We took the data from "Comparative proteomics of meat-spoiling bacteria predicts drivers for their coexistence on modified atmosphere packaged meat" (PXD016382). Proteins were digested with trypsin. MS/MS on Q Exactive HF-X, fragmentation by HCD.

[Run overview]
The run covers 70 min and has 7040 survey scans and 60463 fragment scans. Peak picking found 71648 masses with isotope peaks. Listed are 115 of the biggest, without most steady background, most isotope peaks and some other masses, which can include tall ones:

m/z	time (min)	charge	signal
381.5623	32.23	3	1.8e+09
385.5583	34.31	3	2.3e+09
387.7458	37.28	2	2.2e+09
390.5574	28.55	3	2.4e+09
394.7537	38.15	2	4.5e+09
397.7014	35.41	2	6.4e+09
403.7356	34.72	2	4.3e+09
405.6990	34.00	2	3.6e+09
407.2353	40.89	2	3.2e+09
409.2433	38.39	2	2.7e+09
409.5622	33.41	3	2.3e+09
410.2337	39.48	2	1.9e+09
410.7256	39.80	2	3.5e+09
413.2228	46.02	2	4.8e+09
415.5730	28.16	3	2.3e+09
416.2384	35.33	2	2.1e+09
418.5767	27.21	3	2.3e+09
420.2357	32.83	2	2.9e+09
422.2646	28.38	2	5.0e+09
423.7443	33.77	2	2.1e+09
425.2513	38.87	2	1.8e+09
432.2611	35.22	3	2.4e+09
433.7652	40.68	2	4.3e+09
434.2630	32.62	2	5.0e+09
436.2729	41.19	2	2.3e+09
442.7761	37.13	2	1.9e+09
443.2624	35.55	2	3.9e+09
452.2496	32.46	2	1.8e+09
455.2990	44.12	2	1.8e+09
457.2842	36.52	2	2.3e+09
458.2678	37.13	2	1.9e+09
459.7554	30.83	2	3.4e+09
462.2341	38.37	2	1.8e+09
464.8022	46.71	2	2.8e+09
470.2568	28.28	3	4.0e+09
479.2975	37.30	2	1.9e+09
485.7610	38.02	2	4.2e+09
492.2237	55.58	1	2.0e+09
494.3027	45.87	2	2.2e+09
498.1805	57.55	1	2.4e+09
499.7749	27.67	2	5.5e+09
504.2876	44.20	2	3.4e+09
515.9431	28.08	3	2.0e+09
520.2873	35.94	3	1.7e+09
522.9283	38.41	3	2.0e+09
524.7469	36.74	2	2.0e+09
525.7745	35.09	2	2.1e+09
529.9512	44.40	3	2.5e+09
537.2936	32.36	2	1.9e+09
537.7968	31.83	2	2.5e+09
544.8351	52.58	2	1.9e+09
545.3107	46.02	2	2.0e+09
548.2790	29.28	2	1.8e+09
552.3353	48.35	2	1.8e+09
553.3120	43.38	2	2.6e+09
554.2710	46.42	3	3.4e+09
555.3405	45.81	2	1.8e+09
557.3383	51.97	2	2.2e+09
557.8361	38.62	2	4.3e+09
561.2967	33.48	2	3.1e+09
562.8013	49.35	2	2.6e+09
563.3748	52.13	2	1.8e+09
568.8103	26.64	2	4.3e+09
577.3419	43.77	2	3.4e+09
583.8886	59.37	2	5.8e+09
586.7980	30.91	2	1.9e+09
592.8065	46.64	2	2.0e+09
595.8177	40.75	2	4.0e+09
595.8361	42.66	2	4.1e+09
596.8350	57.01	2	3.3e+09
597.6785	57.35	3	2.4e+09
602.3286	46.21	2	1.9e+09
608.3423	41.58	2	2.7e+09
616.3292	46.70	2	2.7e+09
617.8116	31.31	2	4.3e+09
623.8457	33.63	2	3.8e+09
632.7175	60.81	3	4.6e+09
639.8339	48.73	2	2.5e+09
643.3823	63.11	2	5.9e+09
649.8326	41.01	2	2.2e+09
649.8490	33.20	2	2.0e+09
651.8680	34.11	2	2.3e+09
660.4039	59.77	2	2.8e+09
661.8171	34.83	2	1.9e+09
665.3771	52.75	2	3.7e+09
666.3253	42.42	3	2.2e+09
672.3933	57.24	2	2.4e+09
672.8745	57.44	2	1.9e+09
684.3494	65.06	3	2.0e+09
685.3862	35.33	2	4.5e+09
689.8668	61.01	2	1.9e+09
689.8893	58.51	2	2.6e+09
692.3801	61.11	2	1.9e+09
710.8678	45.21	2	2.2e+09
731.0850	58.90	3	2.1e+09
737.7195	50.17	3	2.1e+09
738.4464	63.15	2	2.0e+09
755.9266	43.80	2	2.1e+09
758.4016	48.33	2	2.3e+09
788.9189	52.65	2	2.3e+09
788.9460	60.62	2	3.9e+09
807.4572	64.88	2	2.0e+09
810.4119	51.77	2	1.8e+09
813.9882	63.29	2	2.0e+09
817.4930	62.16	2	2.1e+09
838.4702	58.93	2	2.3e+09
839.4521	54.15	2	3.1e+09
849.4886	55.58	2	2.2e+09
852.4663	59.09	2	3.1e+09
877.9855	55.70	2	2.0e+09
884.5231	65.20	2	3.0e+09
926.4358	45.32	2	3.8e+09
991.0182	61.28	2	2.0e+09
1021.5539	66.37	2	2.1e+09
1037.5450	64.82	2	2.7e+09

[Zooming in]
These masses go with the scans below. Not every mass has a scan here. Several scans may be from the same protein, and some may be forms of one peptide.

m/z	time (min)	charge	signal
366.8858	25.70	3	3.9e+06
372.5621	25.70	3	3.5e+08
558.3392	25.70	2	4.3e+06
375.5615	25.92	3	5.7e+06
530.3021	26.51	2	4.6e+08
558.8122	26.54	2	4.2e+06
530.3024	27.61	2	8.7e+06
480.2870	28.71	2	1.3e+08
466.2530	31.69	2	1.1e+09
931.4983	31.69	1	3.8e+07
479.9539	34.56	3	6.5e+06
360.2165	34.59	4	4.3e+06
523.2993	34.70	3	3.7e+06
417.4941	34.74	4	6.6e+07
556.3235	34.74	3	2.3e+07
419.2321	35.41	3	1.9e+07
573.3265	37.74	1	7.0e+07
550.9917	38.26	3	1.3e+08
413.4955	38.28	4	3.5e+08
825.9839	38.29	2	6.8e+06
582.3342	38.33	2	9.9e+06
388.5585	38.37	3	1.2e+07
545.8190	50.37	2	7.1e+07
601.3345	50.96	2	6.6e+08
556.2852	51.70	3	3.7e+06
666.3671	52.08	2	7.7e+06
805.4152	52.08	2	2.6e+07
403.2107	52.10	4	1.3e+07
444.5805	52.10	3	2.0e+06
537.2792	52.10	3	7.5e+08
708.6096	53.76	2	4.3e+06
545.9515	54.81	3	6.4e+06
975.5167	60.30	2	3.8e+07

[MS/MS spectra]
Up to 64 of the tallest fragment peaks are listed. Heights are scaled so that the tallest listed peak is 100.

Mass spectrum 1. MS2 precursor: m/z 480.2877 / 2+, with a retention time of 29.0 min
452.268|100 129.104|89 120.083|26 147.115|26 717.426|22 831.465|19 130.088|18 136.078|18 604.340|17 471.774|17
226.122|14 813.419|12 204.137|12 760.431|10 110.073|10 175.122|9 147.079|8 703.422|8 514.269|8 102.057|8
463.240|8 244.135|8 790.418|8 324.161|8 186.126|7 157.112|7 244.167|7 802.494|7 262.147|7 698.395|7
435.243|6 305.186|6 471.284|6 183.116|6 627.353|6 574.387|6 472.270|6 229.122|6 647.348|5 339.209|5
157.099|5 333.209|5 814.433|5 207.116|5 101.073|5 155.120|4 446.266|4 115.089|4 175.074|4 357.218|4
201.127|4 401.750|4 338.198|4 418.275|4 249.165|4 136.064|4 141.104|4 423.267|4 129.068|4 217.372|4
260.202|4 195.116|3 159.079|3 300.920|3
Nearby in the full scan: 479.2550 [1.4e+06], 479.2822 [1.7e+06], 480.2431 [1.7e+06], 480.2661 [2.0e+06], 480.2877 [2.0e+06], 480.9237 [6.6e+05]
Assigned peaks: 129.104 -> y1-H2O; 130.088 -> y1-NH3; 147.115 -> y1; 183.116 -> b2-NH3; 186.126 -> y2-H2O; 201.127 -> y4-NH3^2; 204.137 -> y2; 305.186 -> y3; 418.275 -> y4; 471.284 -> parent-H2O^2; 471.774 -> parent-NH3^2; 647.348 -> y6; 760.431 -> y7; 831.465 -> y8
Peptide call: KALNDLTGK
Estimated probability: 99%

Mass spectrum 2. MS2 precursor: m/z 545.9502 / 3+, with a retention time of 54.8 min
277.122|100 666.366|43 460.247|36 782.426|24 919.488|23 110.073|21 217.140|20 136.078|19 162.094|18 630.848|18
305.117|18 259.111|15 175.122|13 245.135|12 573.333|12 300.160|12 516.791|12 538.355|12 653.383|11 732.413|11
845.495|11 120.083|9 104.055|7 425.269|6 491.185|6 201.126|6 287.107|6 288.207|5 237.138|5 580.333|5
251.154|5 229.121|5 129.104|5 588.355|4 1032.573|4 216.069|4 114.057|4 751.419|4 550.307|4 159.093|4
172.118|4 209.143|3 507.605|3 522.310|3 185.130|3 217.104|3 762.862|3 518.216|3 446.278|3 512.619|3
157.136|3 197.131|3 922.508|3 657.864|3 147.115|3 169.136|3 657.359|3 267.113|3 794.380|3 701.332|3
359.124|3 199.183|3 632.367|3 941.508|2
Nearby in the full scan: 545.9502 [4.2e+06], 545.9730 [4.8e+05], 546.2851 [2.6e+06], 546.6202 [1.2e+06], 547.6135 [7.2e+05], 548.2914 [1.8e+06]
Assigned peaks: 110.073 -> imm H; 114.057 -> a1; 136.078 -> imm Y; 175.122 -> y1; 201.126 -> internal DL-CO; 229.121 -> internal DL; 251.154 -> internal LH; 267.113 -> internal HE; 277.122 -> a2; 287.107 -> b2-H2O; 288.207 -> y2; 300.160 -> internal ADL; 305.117 -> b2; 425.269 -> y3; 460.247 -> y7^2; 491.185 -> b4; 516.791 -> y8^2; 538.355 -> y4; 573.333 -> y9^2; 630.848 -> y10^2; 653.383 -> y5; 657.359 -> y11-H2O^2; 657.864 -> y11-H2O^2+i; 666.366 -> y11^2; 782.426 -> y6; 919.488 -> y7; 1032.573 -> y8
Peptide call: [Delta:H(2)C(2)]-DYADLLHEDLHIR
Estimated probability: 75%

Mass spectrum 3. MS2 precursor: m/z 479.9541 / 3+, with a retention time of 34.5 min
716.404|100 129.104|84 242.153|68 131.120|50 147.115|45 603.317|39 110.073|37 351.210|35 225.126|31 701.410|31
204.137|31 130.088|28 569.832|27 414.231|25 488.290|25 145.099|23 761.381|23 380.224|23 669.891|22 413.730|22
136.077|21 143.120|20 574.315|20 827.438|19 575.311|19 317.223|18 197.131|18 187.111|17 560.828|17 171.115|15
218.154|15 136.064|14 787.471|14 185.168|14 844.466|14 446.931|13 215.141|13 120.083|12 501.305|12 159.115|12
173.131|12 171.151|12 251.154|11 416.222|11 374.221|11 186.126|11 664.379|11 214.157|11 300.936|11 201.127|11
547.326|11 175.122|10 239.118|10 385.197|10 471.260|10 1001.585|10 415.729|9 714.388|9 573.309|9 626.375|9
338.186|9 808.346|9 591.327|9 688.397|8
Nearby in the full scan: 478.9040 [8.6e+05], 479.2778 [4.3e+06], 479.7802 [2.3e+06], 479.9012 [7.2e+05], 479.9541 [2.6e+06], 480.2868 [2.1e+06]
Assigned peaks: 110.073 -> imm H; 129.104 -> y1-H2O; 130.088 -> y1-NH3; 147.115 -> y1; 159.115 -> y3^2; 186.126 -> y2-H2O; 187.111 -> b2; 204.137 -> y2; 317.223 -> y3; 338.186 -> internal SIH; 351.210 -> y7^2; 380.224 -> y11^3; 385.197 -> internal PGMV; 446.931 -> y13^3; 501.305 -> y10^2; 560.828 -> y11-H2O^2; 569.832 -> y11^2; 626.375 -> y12^2; 669.891 -> y13^2; 701.410 -> y7
Peptide call: VSIHTAKPGMVIGK
Estimated probability: 99%

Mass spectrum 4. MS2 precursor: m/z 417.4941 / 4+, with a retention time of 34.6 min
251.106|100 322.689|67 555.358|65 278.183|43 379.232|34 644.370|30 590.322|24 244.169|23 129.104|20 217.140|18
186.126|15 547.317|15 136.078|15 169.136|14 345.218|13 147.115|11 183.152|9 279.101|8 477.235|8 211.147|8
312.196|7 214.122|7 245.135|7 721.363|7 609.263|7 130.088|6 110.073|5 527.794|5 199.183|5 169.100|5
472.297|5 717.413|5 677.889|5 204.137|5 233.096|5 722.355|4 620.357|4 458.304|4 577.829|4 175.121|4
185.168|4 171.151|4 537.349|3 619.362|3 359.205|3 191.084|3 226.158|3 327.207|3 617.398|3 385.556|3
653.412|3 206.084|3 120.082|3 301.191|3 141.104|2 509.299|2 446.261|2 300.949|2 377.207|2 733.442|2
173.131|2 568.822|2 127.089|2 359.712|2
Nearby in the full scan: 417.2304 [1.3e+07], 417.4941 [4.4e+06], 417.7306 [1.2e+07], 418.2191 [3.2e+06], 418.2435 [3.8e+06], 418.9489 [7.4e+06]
Assigned peaks: 110.073 -> imm H; 129.104 -> y1-H2O; 130.088 -> y1-NH3; 147.115 -> y1; 186.126 -> a2; 204.137 -> y2; 214.122 -> b2; 327.207 -> y7-CH4SO^2; 359.205 -> y7^2; 385.556 -> y11^3; 509.299 -> y10^2; 568.822 -> y11-H2O^2; 577.829 -> y11^2; 620.357 -> y6; 677.889 -> y13^2; 717.413 -> y7
Peptide call: VNVSIHTAKPGM[Oxidation]VIGK
Estimated probability: 90%

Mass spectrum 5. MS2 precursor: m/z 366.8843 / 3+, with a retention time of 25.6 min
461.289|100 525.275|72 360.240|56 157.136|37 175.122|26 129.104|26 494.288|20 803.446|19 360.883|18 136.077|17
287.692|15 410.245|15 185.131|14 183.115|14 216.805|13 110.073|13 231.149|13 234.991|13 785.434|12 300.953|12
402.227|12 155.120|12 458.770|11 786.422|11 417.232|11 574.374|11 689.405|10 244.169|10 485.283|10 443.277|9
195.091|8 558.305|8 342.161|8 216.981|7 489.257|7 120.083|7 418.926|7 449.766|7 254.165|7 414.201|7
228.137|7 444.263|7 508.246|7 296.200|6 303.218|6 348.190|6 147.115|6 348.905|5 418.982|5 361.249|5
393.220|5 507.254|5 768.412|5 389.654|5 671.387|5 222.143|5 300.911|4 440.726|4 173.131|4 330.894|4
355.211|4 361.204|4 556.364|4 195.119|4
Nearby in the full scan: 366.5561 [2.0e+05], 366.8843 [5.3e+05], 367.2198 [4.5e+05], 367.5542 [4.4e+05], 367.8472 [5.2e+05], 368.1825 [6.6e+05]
Assigned peaks: no ion series assigned
Peptide call: no peptide assigned

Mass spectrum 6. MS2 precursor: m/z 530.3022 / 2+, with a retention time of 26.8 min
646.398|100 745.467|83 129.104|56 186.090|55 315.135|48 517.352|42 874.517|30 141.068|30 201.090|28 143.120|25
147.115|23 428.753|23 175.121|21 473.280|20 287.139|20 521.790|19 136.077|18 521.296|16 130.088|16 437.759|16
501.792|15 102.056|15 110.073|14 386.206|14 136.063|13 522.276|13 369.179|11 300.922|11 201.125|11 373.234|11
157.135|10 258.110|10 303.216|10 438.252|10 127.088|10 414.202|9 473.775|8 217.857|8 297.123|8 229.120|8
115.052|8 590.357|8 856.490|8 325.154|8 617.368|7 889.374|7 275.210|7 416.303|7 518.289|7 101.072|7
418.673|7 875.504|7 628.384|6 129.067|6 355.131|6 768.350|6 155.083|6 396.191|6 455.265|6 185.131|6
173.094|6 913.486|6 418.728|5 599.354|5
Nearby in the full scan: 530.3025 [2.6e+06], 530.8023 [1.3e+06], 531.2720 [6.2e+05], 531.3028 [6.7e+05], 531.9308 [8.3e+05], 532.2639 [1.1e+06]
Assigned peaks: 101.072 -> internal GA-CO; 102.056 -> imm E; 115.052 -> b2; 129.067 -> internal GA; 129.104 -> y1-H2O; 130.088 -> y1-NH3; 147.115 -> y1; 173.094 -> internal AE-CO; 186.090 -> b3; 201.090 -> internal AE; 201.125 -> internal EV-CO; 229.120 -> internal EV; 258.110 -> internal GAE; 287.139 -> a4; 297.123 -> b4-H2O; 303.216 -> y2; 315.135 -> b4; 373.234 -> y6^2; 386.206 -> a5; 396.191 -> b5-H2O; 414.202 -> b5; 416.303 -> y3; 428.753 -> y7-H2O^2; 437.759 -> y7^2; 473.280 -> y8^2; 501.792 -> y9^2; 517.352 -> y4; 521.296 -> parent-H2O^2; 521.790 -> parent-NH3^2; 628.384 -> y5-H2O; 646.398 -> y5; 745.467 -> y6; 856.490 -> y7-H2O; 874.517 -> y7; 913.486 -> b9
Peptide call: GGAEVETLRK
Estimated probability: 99%

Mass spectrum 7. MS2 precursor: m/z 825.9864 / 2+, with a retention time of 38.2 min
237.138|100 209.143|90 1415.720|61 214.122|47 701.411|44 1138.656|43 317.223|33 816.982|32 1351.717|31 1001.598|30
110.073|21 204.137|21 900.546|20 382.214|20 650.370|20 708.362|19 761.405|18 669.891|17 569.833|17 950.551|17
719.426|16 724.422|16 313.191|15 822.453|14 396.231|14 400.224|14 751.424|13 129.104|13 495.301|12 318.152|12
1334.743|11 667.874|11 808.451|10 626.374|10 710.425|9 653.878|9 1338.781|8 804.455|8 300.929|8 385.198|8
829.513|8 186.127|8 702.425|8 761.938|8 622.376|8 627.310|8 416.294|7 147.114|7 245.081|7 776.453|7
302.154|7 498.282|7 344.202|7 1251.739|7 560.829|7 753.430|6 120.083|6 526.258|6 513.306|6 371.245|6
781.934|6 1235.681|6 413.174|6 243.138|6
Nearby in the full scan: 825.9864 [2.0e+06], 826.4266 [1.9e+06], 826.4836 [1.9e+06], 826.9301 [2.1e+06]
Relative to scan 4, this peptide measures about 15.99 Da lighter. Recurring here: scan 4's b2, y1 and y2. Moved by the same mass, divided by the ion's charge: that scan's y7 to 701.411, y11^2 to 569.833, y13^2 to 669.891.
Assigned peaks: 110.073 -> imm H; 129.104 -> y1-H2O; 147.114 -> y1; 186.127 -> a2; 204.137 -> y2; 214.122 -> b2; 313.191 -> b3; 317.223 -> y3; 344.202 -> internal MVI; 382.214 -> b4-H2O; 385.198 -> internal PGMV; 400.224 -> b4; 416.294 -> y4; 495.301 -> b5-H2O; 498.282 -> internal PGMVI; 513.306 -> b5; 560.829 -> y11-H2O^2; 569.833 -> y11^2; 622.376 -> a6; 626.374 -> y12^2; 650.370 -> b6; 667.874 -> b13^2; 669.891 -> y13^2; 701.411 -> y7; 710.425 -> y14-H2O^2; 719.426 -> y14^2; 724.422 -> b14^2; 751.424 -> b7; 776.453 -> y15^2; 804.455 -> b8-H2O; 816.982 -> parent-H2O^2; 822.453 -> b8; 829.513 -> y8; 900.546 -> y9; 950.551 -> b9; 1001.598 -> y10; 1138.656 -> y11; 1235.681 -> b12; 1251.739 -> y12; 1334.743 -> b13; 1338.781 -> y13
Peptide call: VNVSIHTAKPGMVIGK
Estimated probability: 99%

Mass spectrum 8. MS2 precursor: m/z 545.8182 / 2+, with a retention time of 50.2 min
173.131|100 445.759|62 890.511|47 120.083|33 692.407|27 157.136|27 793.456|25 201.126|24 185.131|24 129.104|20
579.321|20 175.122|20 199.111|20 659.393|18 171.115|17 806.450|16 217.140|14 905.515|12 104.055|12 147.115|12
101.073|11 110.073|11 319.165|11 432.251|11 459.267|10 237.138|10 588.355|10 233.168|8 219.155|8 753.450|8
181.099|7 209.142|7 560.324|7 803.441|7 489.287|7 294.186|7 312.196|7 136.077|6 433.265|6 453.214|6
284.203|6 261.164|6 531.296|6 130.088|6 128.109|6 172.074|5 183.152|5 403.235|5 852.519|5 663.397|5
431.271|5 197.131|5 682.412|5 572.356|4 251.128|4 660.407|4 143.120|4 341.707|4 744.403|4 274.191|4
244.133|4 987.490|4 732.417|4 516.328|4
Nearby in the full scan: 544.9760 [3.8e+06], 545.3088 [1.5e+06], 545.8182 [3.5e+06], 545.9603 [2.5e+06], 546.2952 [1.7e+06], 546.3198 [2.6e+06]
Assigned peaks: 120.083 -> imm F; 129.104 -> y1-H2O; 130.088 -> y1-NH3; 143.120 -> internal IG-CO; 147.115 -> y1; 171.115 -> internal IG; 173.131 -> a2; 181.099 -> internal PT-H2O; 197.131 -> internal VP; 199.111 -> internal PT; 201.126 -> b2; 233.168 -> internal IF-CO; 244.133 -> y2-H2O; 261.164 -> internal IF; 294.186 -> internal PTI-H2O; 312.196 -> internal PTI; 319.165 -> y3; 432.251 -> y4; 445.759 -> y8^2; 459.267 -> internal PTIF; 579.321 -> y5; 692.407 -> y6; 793.456 -> y7; 890.511 -> y8
Peptide call: TVPTIFIGDK
Estimated probability: 99%
Looks chimeric with: AIVFVNTIGR, charge 2, m/z 545.33; its peaks: 175.122 -> y1; 185.131 -> b2; 284.203 -> b3; 431.271 -> b4; 560.324 -> y5; 659.393 -> y6

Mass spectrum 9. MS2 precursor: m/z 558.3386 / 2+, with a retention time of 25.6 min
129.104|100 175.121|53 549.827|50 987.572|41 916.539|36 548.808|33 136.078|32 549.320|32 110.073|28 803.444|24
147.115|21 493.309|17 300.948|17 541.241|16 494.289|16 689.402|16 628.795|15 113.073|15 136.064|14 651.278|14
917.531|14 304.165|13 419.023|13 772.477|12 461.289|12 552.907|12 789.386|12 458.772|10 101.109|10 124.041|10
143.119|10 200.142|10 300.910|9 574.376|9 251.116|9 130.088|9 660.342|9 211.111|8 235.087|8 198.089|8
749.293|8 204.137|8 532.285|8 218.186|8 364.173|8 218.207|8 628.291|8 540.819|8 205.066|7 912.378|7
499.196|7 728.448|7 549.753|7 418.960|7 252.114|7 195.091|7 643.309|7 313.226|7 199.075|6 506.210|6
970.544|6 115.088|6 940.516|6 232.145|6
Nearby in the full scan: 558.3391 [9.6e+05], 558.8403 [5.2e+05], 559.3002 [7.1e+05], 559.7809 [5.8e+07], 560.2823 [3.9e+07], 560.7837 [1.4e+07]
Compared with scan 1, this peptide measures about 156.10 Da heavier. Moved by the same mass: that scan's y3 to 461.289 (y4 here), y4 to 574.376 (y5 here), y6 to 803.444 (y7 here), y7 to 916.539 (y8 here), y8 to 987.572 (y9 here).
Assigned peaks: 101.109 -> a1; 175.121 -> y1; 200.142 -> b2; 313.226 -> b3; 458.772 -> y8^2; 461.289 -> y4; 494.289 -> y9^2; 549.827 -> parent-NH3^2; 574.376 -> y5; 689.402 -> y6; 803.444 -> y7; 916.539 -> y8; 970.544 -> y9-NH3; 987.572 -> y9
Peptide call: KALNDLTGKR
Estimated probability: 99%

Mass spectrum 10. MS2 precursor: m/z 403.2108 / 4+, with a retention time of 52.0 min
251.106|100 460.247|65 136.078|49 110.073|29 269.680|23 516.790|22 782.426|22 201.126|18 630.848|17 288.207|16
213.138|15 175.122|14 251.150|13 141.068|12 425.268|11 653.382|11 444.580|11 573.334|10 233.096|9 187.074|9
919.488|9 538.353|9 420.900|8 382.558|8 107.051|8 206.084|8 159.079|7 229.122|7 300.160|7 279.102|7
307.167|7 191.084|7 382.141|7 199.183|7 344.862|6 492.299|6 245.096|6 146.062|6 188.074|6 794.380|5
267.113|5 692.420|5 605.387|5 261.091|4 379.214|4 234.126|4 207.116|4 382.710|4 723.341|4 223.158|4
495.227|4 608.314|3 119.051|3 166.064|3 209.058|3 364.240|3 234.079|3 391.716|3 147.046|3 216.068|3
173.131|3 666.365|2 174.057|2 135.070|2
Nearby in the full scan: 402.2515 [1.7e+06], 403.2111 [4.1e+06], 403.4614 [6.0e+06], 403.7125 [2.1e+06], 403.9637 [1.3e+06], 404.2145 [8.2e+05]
Assigned peaks: 110.073 -> imm H; 136.078 -> imm Y; 159.079 -> internal AD-CO; 175.122 -> y1; 187.074 -> internal AD; 201.126 -> internal DL-CO; 213.138 -> y3^2; 229.122 -> internal DL; 251.106 -> a2; 261.091 -> b2-H2O; 267.113 -> internal HE; 269.680 -> y4^2; 279.102 -> b2; 288.207 -> y2; 300.160 -> internal ADL; 307.167 -> y7^3; 344.862 -> y8^3; 364.240 -> internal LLH; 382.141 -> internal HED; 382.558 -> y9^3; 382.710 -> y6-H2O^2; 391.716 -> y6^2; 420.900 -> y10^3; 425.268 -> y3; 444.580 -> y11^3; 460.247 -> y7^2; 495.227 -> internal LHED; 516.790 -> y8^2; 538.353 -> y4; 573.334 -> y9^2; 630.848 -> y10^2; 653.382 -> y5; 666.365 -> y11^2; 782.426 -> y6; 919.488 -> y7
Peptide call: DYADLLHEDLHIR
Estimated probability: 99%

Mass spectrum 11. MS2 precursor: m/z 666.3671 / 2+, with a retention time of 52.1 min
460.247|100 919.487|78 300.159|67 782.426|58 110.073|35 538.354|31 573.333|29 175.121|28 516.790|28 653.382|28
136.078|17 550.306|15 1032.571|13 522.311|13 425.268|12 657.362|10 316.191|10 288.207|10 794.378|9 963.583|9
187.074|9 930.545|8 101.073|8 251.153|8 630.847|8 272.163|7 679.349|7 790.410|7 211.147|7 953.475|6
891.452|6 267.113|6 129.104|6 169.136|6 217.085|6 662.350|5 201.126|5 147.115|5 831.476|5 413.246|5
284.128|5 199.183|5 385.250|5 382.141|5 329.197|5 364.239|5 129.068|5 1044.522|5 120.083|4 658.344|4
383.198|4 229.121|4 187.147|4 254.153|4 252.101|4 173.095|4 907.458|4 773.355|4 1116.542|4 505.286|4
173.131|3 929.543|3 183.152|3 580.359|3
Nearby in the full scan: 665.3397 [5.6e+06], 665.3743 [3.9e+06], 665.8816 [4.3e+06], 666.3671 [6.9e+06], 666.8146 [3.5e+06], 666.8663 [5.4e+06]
Compared with scan 10, this peptide measures about 278.09 Da lighter. The two peak together, so the shorter may have broken off the longer in the ion source. Recurring here: scan 10's y4, y5, y6, y7, y7^2, y8^2, y9^2 and y10^2.
Assigned peaks: 110.073 -> imm H; 175.121 -> y1; 187.074 -> b2; 201.126 -> internal DL-CO; 229.121 -> internal DL; 251.153 -> internal LH; 267.113 -> internal HE; 272.163 -> a3; 288.207 -> y2; 300.159 -> b3; 364.239 -> internal LLH; 382.141 -> internal HED; 385.250 -> a4; 413.246 -> b4; 425.268 -> y3; 460.247 -> y7^2; 516.790 -> y8^2; 522.311 -> a5; 538.354 -> y4; 550.306 -> b5; 573.333 -> y9^2; 630.847 -> y10^2; 653.382 -> y5; 657.362 -> parent-H2O^2; 679.349 -> b6; 782.426 -> y6; 794.378 -> b7; 907.458 -> b8; 919.487 -> y7; 1032.571 -> y8; 1044.522 -> b9
Peptide call: ADLLHEDLHIR
Estimated probability: 99%

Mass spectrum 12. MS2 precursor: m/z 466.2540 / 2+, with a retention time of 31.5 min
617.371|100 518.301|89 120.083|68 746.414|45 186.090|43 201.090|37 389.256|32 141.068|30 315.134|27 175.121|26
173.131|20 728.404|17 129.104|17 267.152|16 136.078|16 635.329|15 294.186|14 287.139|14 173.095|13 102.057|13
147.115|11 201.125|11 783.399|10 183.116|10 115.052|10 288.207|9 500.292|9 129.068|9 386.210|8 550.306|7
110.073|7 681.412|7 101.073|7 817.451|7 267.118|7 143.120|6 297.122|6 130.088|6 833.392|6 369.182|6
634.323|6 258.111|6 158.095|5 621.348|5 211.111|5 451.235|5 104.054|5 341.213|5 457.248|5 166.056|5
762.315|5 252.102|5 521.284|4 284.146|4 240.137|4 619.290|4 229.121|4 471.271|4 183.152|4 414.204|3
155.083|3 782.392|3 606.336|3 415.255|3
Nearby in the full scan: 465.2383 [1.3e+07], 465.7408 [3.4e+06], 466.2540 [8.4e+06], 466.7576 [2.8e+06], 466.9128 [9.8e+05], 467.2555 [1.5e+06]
Against scan 6, this peptide measures about 128.10 Da lighter. The peaks in common include scan 6's b2, b3, b4 and b5. Shifted by that mass: that scan's y2 to 175.121 (y1 here), y3 to 288.207 (y2 here), y4 to 389.256 (y3 here), y5 to 518.301 (y4 here), y6 to 617.371 (y5 here).
Assigned peaks: 101.073 -> internal GA-CO; 102.057 -> imm E; 115.052 -> b2; 129.068 -> internal GA; 158.095 -> a3; 173.095 -> internal AE-CO; 175.121 -> y1; 186.090 -> b3; 201.090 -> internal AE; 201.125 -> internal EV-CO; 211.111 -> internal EV-H2O; 229.121 -> internal EV; 258.111 -> internal GAE; 287.139 -> a4; 288.207 -> y2; 297.122 -> b4-H2O; 315.134 -> b4; 386.210 -> a5; 389.256 -> y3; 414.204 -> b5; 457.248 -> parent-H2O^2; 500.292 -> y4-H2O; 518.301 -> y4; 617.371 -> y5; 728.404 -> y6-H2O; 746.414 -> y6; 817.451 -> y7
Peptide call: GGAEVETLR
Estimated probability: 99%

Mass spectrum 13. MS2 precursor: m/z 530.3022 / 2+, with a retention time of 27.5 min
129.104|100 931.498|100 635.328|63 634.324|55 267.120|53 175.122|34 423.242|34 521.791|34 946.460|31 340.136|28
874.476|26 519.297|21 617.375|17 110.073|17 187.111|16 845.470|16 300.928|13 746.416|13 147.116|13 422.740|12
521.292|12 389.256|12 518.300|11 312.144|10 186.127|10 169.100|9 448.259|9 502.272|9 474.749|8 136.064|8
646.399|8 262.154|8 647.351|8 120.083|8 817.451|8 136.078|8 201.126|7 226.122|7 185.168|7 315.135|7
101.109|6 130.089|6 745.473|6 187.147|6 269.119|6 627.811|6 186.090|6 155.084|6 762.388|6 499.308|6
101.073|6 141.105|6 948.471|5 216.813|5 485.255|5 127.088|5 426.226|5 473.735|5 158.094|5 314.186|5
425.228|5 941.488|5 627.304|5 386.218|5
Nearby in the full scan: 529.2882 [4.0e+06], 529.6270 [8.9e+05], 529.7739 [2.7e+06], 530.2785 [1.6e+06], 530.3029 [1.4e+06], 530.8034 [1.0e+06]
Against scan 12, this peptide measures about 128.10 Da heavier. Recurring here: scan 12's y1, y3, y4, y5, y6 and y7. Moved by the same mass: scan 12's b3 to 314.186 (b4 here).
Assigned peaks: 101.109 -> a1; 158.094 -> y1-NH3; 169.100 -> b2-NH3; 175.122 -> y1; 186.090 -> internal GGA; 186.127 -> b2; 226.122 -> b3-NH3; 314.186 -> b4; 315.135 -> internal GGAE; 389.256 -> y3; 518.300 -> y4; 521.292 -> parent-H2O^2; 521.791 -> parent-NH3^2; 617.375 -> y5; 746.416 -> y6; 817.451 -> y7; 874.476 -> y8; 931.498 -> y9
Peptide call: KGGAEVETLR
Estimated probability: 99%

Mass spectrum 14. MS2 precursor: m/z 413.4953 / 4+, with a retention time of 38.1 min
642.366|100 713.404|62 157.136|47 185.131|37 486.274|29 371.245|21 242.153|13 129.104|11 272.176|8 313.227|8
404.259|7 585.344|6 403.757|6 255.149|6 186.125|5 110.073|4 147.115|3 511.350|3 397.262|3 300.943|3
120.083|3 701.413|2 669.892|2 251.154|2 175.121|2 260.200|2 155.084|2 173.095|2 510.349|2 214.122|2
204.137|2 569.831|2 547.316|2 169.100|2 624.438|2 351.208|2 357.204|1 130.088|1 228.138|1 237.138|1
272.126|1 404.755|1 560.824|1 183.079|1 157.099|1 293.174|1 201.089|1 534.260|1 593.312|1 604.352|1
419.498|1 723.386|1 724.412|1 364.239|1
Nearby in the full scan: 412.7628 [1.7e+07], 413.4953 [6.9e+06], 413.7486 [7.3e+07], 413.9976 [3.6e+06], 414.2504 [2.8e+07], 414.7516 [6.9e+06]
Same neutral mass as scan 7, at another charge and at about the same time. Shared peaks include that scan's b2, b14^2, y1, y2, y7, y11^2 and y13^2.
Assigned peaks: 110.073 -> imm H; 129.104 -> y1-H2O; 130.088 -> y1-NH3; 147.115 -> y1; 186.125 -> a2; 204.137 -> y2; 214.122 -> b2; 351.208 -> y7^2; 560.824 -> y11-H2O^2; 569.831 -> y11^2; 604.352 -> y6; 669.892 -> y13^2; 701.413 -> y7; 724.412 -> b14^2
Peptide call: VNVSIHTAKPGMVIGK
Estimated probability: 90%
Looks chimeric with: IAGVDVPR, charge 2, m/z 413.75; its peaks: 175.121 -> y1; 185.131 -> b2; 242.153 -> b3; 272.176 -> y2; 371.245 -> y3; 486.274 -> y4; 585.344 -> y5; 642.366 -> y6; 713.404 -> y7

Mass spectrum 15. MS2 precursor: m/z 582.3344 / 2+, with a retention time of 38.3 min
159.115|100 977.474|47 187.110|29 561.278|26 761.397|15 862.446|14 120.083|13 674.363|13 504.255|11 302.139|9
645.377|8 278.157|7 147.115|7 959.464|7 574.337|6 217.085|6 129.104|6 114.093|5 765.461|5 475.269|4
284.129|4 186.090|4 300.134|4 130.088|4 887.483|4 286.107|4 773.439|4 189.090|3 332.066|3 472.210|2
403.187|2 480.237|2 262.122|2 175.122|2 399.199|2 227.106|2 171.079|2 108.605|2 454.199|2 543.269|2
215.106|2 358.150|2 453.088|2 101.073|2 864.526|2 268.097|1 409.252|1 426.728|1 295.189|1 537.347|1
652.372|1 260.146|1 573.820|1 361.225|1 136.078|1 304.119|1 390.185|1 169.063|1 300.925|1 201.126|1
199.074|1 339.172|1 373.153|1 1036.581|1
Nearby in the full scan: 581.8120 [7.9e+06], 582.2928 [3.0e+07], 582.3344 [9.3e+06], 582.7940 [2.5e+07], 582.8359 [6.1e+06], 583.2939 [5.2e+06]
Assigned peaks: 129.104 -> y1-H2O; 130.088 -> y1-NH3; 136.078 -> imm Y; 147.115 -> y1; 169.063 -> b2-NH3; 186.090 -> b2; 300.134 -> b3; 399.199 -> b4; 409.252 -> y3; 537.347 -> y4; 573.820 -> parent-NH3^2; 652.372 -> y5; 765.461 -> y6; 864.526 -> y7
Peptide call: ANNVLDKYVK
Estimated probability: 90%
Looks chimeric with: SVDTSLGPEMK, charge 2, m/z 582.29; its peaks: 187.110 -> b2; 278.157 -> y2; 302.139 -> b3; 403.187 -> b4; 504.255 -> y4; 561.278 -> y5; 674.363 -> y6; 761.397 -> y7; 862.446 -> y8; 977.474 -> y9

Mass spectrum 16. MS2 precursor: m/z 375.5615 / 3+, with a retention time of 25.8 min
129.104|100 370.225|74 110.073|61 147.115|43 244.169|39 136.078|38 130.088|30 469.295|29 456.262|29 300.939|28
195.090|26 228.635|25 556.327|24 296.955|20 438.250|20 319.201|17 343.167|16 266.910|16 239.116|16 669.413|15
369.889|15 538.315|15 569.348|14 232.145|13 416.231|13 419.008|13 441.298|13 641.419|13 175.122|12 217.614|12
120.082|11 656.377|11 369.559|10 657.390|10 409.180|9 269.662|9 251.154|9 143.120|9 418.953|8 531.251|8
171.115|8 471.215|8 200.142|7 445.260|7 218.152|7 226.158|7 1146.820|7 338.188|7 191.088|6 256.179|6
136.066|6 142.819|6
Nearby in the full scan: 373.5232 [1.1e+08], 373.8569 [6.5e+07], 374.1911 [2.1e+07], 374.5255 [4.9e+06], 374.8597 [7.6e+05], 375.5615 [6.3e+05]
Assigned peaks: 110.073 -> imm H; 120.082 -> b2-NH3^2; 129.104 -> y1-H2O; 130.088 -> y1-NH3; 147.115 -> y1; 200.142 -> y2-H2O; 218.152 -> y2; 228.635 -> y4^2; 239.116 -> internal HT; 251.154 -> internal IH; 256.179 -> b2; 269.662 -> b5-H2O^2; 319.201 -> y3; 338.188 -> internal SIH; 369.559 -> parent-H2O^3; 369.889 -> parent-NH3^3; 370.225 -> b3; 438.250 -> y4-H2O; 441.298 -> a4; 445.260 -> b8-H2O^2; 456.262 -> y4; 469.295 -> b4; 538.315 -> b5-H2O; 556.327 -> b5; 569.348 -> y5; 641.419 -> a6; 656.377 -> y6; 669.413 -> b6
Peptide call: RVNVSIHTAK
Estimated probability: 99%

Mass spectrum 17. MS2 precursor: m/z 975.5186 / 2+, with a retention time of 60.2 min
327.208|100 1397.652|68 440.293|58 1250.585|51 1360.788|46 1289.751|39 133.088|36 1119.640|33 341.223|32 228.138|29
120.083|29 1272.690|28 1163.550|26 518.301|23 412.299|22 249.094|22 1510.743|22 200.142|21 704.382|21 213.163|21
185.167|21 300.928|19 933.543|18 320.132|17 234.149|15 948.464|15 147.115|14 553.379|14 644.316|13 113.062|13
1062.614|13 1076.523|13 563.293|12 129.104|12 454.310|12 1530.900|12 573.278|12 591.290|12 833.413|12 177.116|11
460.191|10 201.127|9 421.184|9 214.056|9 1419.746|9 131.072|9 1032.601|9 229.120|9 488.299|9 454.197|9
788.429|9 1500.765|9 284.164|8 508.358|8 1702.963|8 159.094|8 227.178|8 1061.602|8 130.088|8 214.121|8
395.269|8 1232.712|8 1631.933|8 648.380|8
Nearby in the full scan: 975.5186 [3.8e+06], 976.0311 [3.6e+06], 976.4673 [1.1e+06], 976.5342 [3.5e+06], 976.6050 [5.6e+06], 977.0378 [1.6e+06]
Assigned peaks: 120.083 -> imm F; 129.104 -> y1-H2O; 130.088 -> y1-NH3; 147.115 -> y1; 159.094 -> imm W; 185.167 -> a2; 200.142 -> internal NL-CO; 201.127 -> internal LS; 213.163 -> b2; 214.121 -> internal VN; 227.178 -> internal LL; 228.138 -> internal NL; 234.149 -> y2; 327.208 -> b3; 341.223 -> internal NLL; 412.299 -> a4; 440.293 -> b4; 518.301 -> y5; 553.379 -> b5; 573.278 -> y10-H2O^2; 704.382 -> y6; 948.464 -> y8; 1076.523 -> y9; 1163.550 -> y10; 1250.585 -> y11; 1397.652 -> y12; 1510.743 -> y13
Peptide call: IVNLLFSSQDEWGNLSK
Estimated probability: 99%

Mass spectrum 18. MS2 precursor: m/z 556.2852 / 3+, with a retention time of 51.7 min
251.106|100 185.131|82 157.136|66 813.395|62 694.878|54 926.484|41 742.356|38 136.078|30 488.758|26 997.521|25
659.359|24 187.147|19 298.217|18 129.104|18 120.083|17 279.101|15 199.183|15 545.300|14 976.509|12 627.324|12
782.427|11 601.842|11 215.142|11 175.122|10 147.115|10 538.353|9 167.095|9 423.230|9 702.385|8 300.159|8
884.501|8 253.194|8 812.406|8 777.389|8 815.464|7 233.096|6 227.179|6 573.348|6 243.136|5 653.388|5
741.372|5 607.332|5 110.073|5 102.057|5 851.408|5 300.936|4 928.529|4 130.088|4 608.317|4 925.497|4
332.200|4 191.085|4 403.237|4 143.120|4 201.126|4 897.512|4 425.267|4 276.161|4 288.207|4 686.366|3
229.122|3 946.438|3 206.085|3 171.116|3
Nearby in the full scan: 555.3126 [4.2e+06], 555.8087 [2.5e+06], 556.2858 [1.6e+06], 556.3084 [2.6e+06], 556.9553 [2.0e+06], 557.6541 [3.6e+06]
Compared with scan 10, this peptide measures about 57.02 Da heavier. Shared peaks include scan 10's b2, y1, y2, y3, y4, y5 and y6. Shifted by that mass, divided by the ion's charge: that scan's y7 to 976.509, y7^2 to 488.758, y8^2 to 545.300, y9^2 to 601.842, y10^2 to 659.359.
Assigned peaks: 102.057 -> imm E; 110.073 -> imm H; 136.078 -> imm Y; 175.122 -> y1; 251.106 -> a2; 279.101 -> b2; 288.207 -> y2; 300.159 -> internal ADL; 425.267 -> y3; 488.758 -> y7^2; 538.353 -> y4; 545.300 -> y8^2; 601.842 -> y9^2; 653.388 -> y5; 659.359 -> y10^2; 686.366 -> y11-NH3^2; 694.878 -> y11^2; 782.427 -> y6; 976.509 -> y7
Peptide call: DYADLLH[Carbamidomethyl]EDLHIR
Estimated probability: 90%

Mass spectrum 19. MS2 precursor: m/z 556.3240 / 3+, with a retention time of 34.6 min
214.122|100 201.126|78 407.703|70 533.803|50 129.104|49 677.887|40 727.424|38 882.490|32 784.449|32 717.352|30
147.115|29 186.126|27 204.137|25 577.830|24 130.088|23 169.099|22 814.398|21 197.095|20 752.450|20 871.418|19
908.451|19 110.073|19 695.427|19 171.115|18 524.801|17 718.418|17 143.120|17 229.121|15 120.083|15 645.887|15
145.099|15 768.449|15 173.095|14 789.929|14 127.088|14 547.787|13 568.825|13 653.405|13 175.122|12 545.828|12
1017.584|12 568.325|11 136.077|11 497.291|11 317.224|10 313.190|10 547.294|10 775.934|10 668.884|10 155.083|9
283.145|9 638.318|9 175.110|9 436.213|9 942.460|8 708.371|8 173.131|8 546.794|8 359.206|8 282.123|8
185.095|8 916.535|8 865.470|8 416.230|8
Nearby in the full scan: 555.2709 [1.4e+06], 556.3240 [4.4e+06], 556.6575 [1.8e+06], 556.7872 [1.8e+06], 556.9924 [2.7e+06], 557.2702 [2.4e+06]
The same neutral mass as scan 4, in a different charge state and at about the same time. Shared peaks include scan 4's b2, y1, y2, y7^2, y11^2 and y13^2.
Assigned peaks: 110.073 -> imm H; 129.104 -> y1-H2O; 130.088 -> y1-NH3; 147.115 -> y1; 186.126 -> a2; 197.095 -> b2-NH3; 204.137 -> y2; 214.122 -> b2; 313.190 -> b3; 317.224 -> y3; 359.206 -> y7^2; 545.828 -> y11-CH4SO^2; 568.825 -> y11-H2O^2; 577.830 -> y11^2; 645.887 -> y13-CH4SO^2; 653.405 -> y7-CH4SO; 668.884 -> y13-H2O^2; 677.887 -> y13^2; 695.427 -> y14-CH4SO^2; 718.418 -> y14-H2O^2; 727.424 -> y14^2; 752.450 -> y15-CH4SO^2; 775.934 -> y15-NH3^2; 784.449 -> y15^2; 916.535 -> y9; 1017.584 -> y10
Peptide call: VNVSIHTAKPGM[Oxidation]VIGK
Estimated probability: 99%

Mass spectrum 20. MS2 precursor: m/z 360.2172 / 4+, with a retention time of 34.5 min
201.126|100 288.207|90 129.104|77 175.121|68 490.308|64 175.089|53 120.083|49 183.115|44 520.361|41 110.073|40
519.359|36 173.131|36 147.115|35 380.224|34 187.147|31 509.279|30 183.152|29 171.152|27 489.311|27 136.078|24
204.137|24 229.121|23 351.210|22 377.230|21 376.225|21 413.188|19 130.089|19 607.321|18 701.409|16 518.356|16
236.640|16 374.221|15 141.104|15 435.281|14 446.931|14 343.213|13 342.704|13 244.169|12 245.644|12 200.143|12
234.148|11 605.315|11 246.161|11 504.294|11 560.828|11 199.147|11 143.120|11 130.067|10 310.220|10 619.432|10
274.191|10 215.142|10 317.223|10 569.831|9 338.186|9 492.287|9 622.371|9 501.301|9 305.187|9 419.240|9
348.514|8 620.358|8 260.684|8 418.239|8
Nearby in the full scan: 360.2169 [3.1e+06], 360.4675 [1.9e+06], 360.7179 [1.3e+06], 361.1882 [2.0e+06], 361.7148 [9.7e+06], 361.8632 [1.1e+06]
The same neutral mass as scan 3, at another charge and at about the same time. Shared peaks include scan 3's y2, y3, y7, y7^2, y10^2, y11^2, y11^3 and y13^3.
Assigned peaks: 110.073 -> imm H; 129.104 -> y1-H2O; 130.089 -> y1-NH3; 147.115 -> y1; 204.137 -> y2; 317.223 -> y3; 351.210 -> y7^2; 380.224 -> y11^3; 446.931 -> y13^3; 501.301 -> y10^2; 560.828 -> y11-H2O^2; 569.831 -> y11^2; 701.409 -> y7
Peptide call: VSIHTAKPGMVIGK
Estimated probability: 99%

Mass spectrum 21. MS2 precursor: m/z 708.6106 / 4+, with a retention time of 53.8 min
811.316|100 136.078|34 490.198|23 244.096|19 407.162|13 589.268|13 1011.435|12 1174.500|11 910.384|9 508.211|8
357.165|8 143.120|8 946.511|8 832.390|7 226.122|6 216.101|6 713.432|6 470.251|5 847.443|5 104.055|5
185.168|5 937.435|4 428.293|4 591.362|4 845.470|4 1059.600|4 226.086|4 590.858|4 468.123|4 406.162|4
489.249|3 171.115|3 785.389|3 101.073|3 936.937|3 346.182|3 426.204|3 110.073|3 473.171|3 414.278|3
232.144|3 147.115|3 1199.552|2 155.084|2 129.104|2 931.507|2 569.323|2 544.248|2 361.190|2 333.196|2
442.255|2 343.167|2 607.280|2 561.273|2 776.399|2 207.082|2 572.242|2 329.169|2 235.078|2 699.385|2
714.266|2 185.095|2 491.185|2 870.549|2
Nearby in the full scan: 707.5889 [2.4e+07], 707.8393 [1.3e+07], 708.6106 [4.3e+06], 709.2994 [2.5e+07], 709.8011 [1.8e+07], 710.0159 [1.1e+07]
Assigned peaks: no ion series assigned
Peptide call: none found

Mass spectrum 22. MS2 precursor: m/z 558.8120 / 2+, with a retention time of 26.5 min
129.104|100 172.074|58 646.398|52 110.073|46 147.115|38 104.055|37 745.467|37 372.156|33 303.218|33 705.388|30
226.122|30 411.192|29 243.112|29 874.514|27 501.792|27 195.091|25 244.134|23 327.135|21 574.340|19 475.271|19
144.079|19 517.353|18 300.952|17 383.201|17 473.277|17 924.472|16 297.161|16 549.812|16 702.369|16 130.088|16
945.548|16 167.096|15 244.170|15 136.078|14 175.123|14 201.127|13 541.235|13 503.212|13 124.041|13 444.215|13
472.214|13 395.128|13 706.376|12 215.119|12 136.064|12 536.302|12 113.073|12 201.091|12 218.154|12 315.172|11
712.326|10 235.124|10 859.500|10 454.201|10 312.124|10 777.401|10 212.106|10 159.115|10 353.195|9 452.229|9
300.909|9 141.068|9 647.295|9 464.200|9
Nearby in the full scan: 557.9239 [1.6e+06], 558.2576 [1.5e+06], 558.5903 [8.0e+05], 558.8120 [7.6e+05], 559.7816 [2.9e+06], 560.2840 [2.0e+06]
Against scan 6, this peptide measures about 57.02 Da heavier. Recurring here: scan 6's y1, y2, y4, y5, y6, y7, y8^2 and y9^2. Shifted by that mass: scan 6's b2 to 172.074, b3 to 243.112, b4 to 372.156.
Assigned peaks: 129.104 -> y1-H2O; 130.088 -> y1-NH3; 144.079 -> a2; 147.115 -> y1; 172.074 -> b2; 215.119 -> a3; 243.112 -> b3; 303.218 -> y2; 372.156 -> b4; 473.277 -> y8^2; 501.792 -> y9^2; 517.353 -> y4; 549.812 -> parent-H2O^2; 646.398 -> y5; 745.467 -> y6; 874.514 -> y7; 945.548 -> y8
Peptide call: [Carbamidomethyl]-GGAEVETLRK
Estimated probability: 85%

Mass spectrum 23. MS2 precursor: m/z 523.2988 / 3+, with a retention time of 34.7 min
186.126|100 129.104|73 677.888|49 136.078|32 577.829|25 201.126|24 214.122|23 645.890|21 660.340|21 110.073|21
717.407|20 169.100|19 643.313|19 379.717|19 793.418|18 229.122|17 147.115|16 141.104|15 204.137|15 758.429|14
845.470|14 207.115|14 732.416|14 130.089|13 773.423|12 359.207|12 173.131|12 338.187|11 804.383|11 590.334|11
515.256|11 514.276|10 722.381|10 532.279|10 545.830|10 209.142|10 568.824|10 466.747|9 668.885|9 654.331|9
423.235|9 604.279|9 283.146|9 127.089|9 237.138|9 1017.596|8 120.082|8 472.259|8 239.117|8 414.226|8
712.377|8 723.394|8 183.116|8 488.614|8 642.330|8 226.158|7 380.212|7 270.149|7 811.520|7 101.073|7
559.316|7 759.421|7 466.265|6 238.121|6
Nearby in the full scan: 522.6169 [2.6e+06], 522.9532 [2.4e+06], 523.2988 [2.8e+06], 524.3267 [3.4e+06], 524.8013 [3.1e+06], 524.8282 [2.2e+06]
Relative to scan 4, this peptide measures about 99.07 Da lighter. Shared peaks include scan 4's y1, y2, y7, y7^2, y11^2 and y13^2.
Assigned peaks: 110.073 -> imm H; 129.104 -> y1-H2O; 130.089 -> y1-NH3; 147.115 -> y1; 186.126 -> a2; 204.137 -> y2; 214.122 -> b2; 283.146 -> b3-H2O; 338.187 -> internal SIH; 359.207 -> y7^2; 514.276 -> internal PGM[Oxidation]VI; 545.830 -> y11-CH4SO^2; 568.824 -> y11-H2O^2; 577.829 -> y11^2; 645.890 -> y13-CH4SO^2; 668.885 -> y13-H2O^2; 677.888 -> y13^2; 717.407 -> y7; 723.394 -> b7; 1017.596 -> y10
Peptide call: NVSIHTAKPGM[Oxidation]VIGK
Estimated probability: 65%
Not ruled out: NVSIHTAKP[Oxidation]GMVIGK - 25%
Same sequence; the site is what is uncertain.

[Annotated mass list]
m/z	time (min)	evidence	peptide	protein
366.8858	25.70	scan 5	unlabelled	-
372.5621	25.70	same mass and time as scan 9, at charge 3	KALNDLTGKR	rpsC
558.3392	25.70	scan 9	KALNDLTGKR	rpsC
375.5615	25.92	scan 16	RVNVSIHTAK	rpsC
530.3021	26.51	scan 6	GGAEVETLRK	rpsC
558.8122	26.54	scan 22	[Carbamidomethyl]-GGAEVETLRK	rpsC
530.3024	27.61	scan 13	KGGAEVETLR	rpsC
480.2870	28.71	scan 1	KALNDLTGK	rpsC
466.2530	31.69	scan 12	GGAEVETLR	rpsC
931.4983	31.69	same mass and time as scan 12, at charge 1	GGAEVETLR	rpsC
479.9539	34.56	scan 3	VSIHTAKPGMVIGK	rpsC
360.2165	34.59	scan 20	VSIHTAKPGMVIGK	rpsC
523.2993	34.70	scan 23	NVSIHTAKPGM[Oxidation]VIGK (site uncertain)	rpsC
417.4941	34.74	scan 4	VNVSIHTAKPGM[Oxidation]VIGK	rpsC
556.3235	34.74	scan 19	VNVSIHTAKPGM[Oxidation]VIGK	rpsC
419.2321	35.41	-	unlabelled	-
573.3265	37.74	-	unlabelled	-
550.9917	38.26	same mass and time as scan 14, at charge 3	VNVSIHTAKPGMVIGK	rpsC
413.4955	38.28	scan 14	VNVSIHTAKPGMVIGK	rpsC
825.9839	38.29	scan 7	VNVSIHTAKPGMVIGK	rpsC
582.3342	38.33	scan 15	ANNVLDKYVK	Thioredoxin (A0A1D2L707)
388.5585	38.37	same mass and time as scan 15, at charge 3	ANNVLDKYVK	Thioredoxin (A0A1D2L707)
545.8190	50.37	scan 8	TVPTIFIGDK	Thioredoxin (A0A1D2L707)
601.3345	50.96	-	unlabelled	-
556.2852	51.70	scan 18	DYADLLH[Carbamidomethyl]EDLHIR	rpsC
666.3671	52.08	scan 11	ADLLHEDLHIR	rpsC
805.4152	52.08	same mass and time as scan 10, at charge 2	DYADLLHEDLHIR	rpsC
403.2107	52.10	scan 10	DYADLLHEDLHIR	rpsC
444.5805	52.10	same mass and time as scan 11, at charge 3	ADLLHEDLHIR	rpsC
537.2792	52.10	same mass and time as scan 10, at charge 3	DYADLLHEDLHIR	rpsC
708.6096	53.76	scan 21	unlabelled	-
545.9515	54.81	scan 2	[Delta:H(2)C(2)]-DYADLLHEDLHIR (uncertain)	rpsC, if the peptide is right
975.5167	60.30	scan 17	IVNLLFSSQDEWGNLSK	Thioredoxin (A0A1D2L707)

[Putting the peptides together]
- Scans 1, 3, 4, 6, 7, 9, 10, 11, 12, 13, 14, 16, 18, 19, 20, 22 and 23: 11 peptides of Small ribosomal subunit protein uS3 (rpsC, A0A1D2KUI7). These scans cover residues 27-39 and 62-97 of its 220 residues. Scan 2 may belong here too.
- Scans 8, 15 and 17: 3 peptides of Thioredoxin (CNY62_03225, A0A1D2L707). These scans cover residues 40-49, 87-103 and 140-149 of its 171 residues.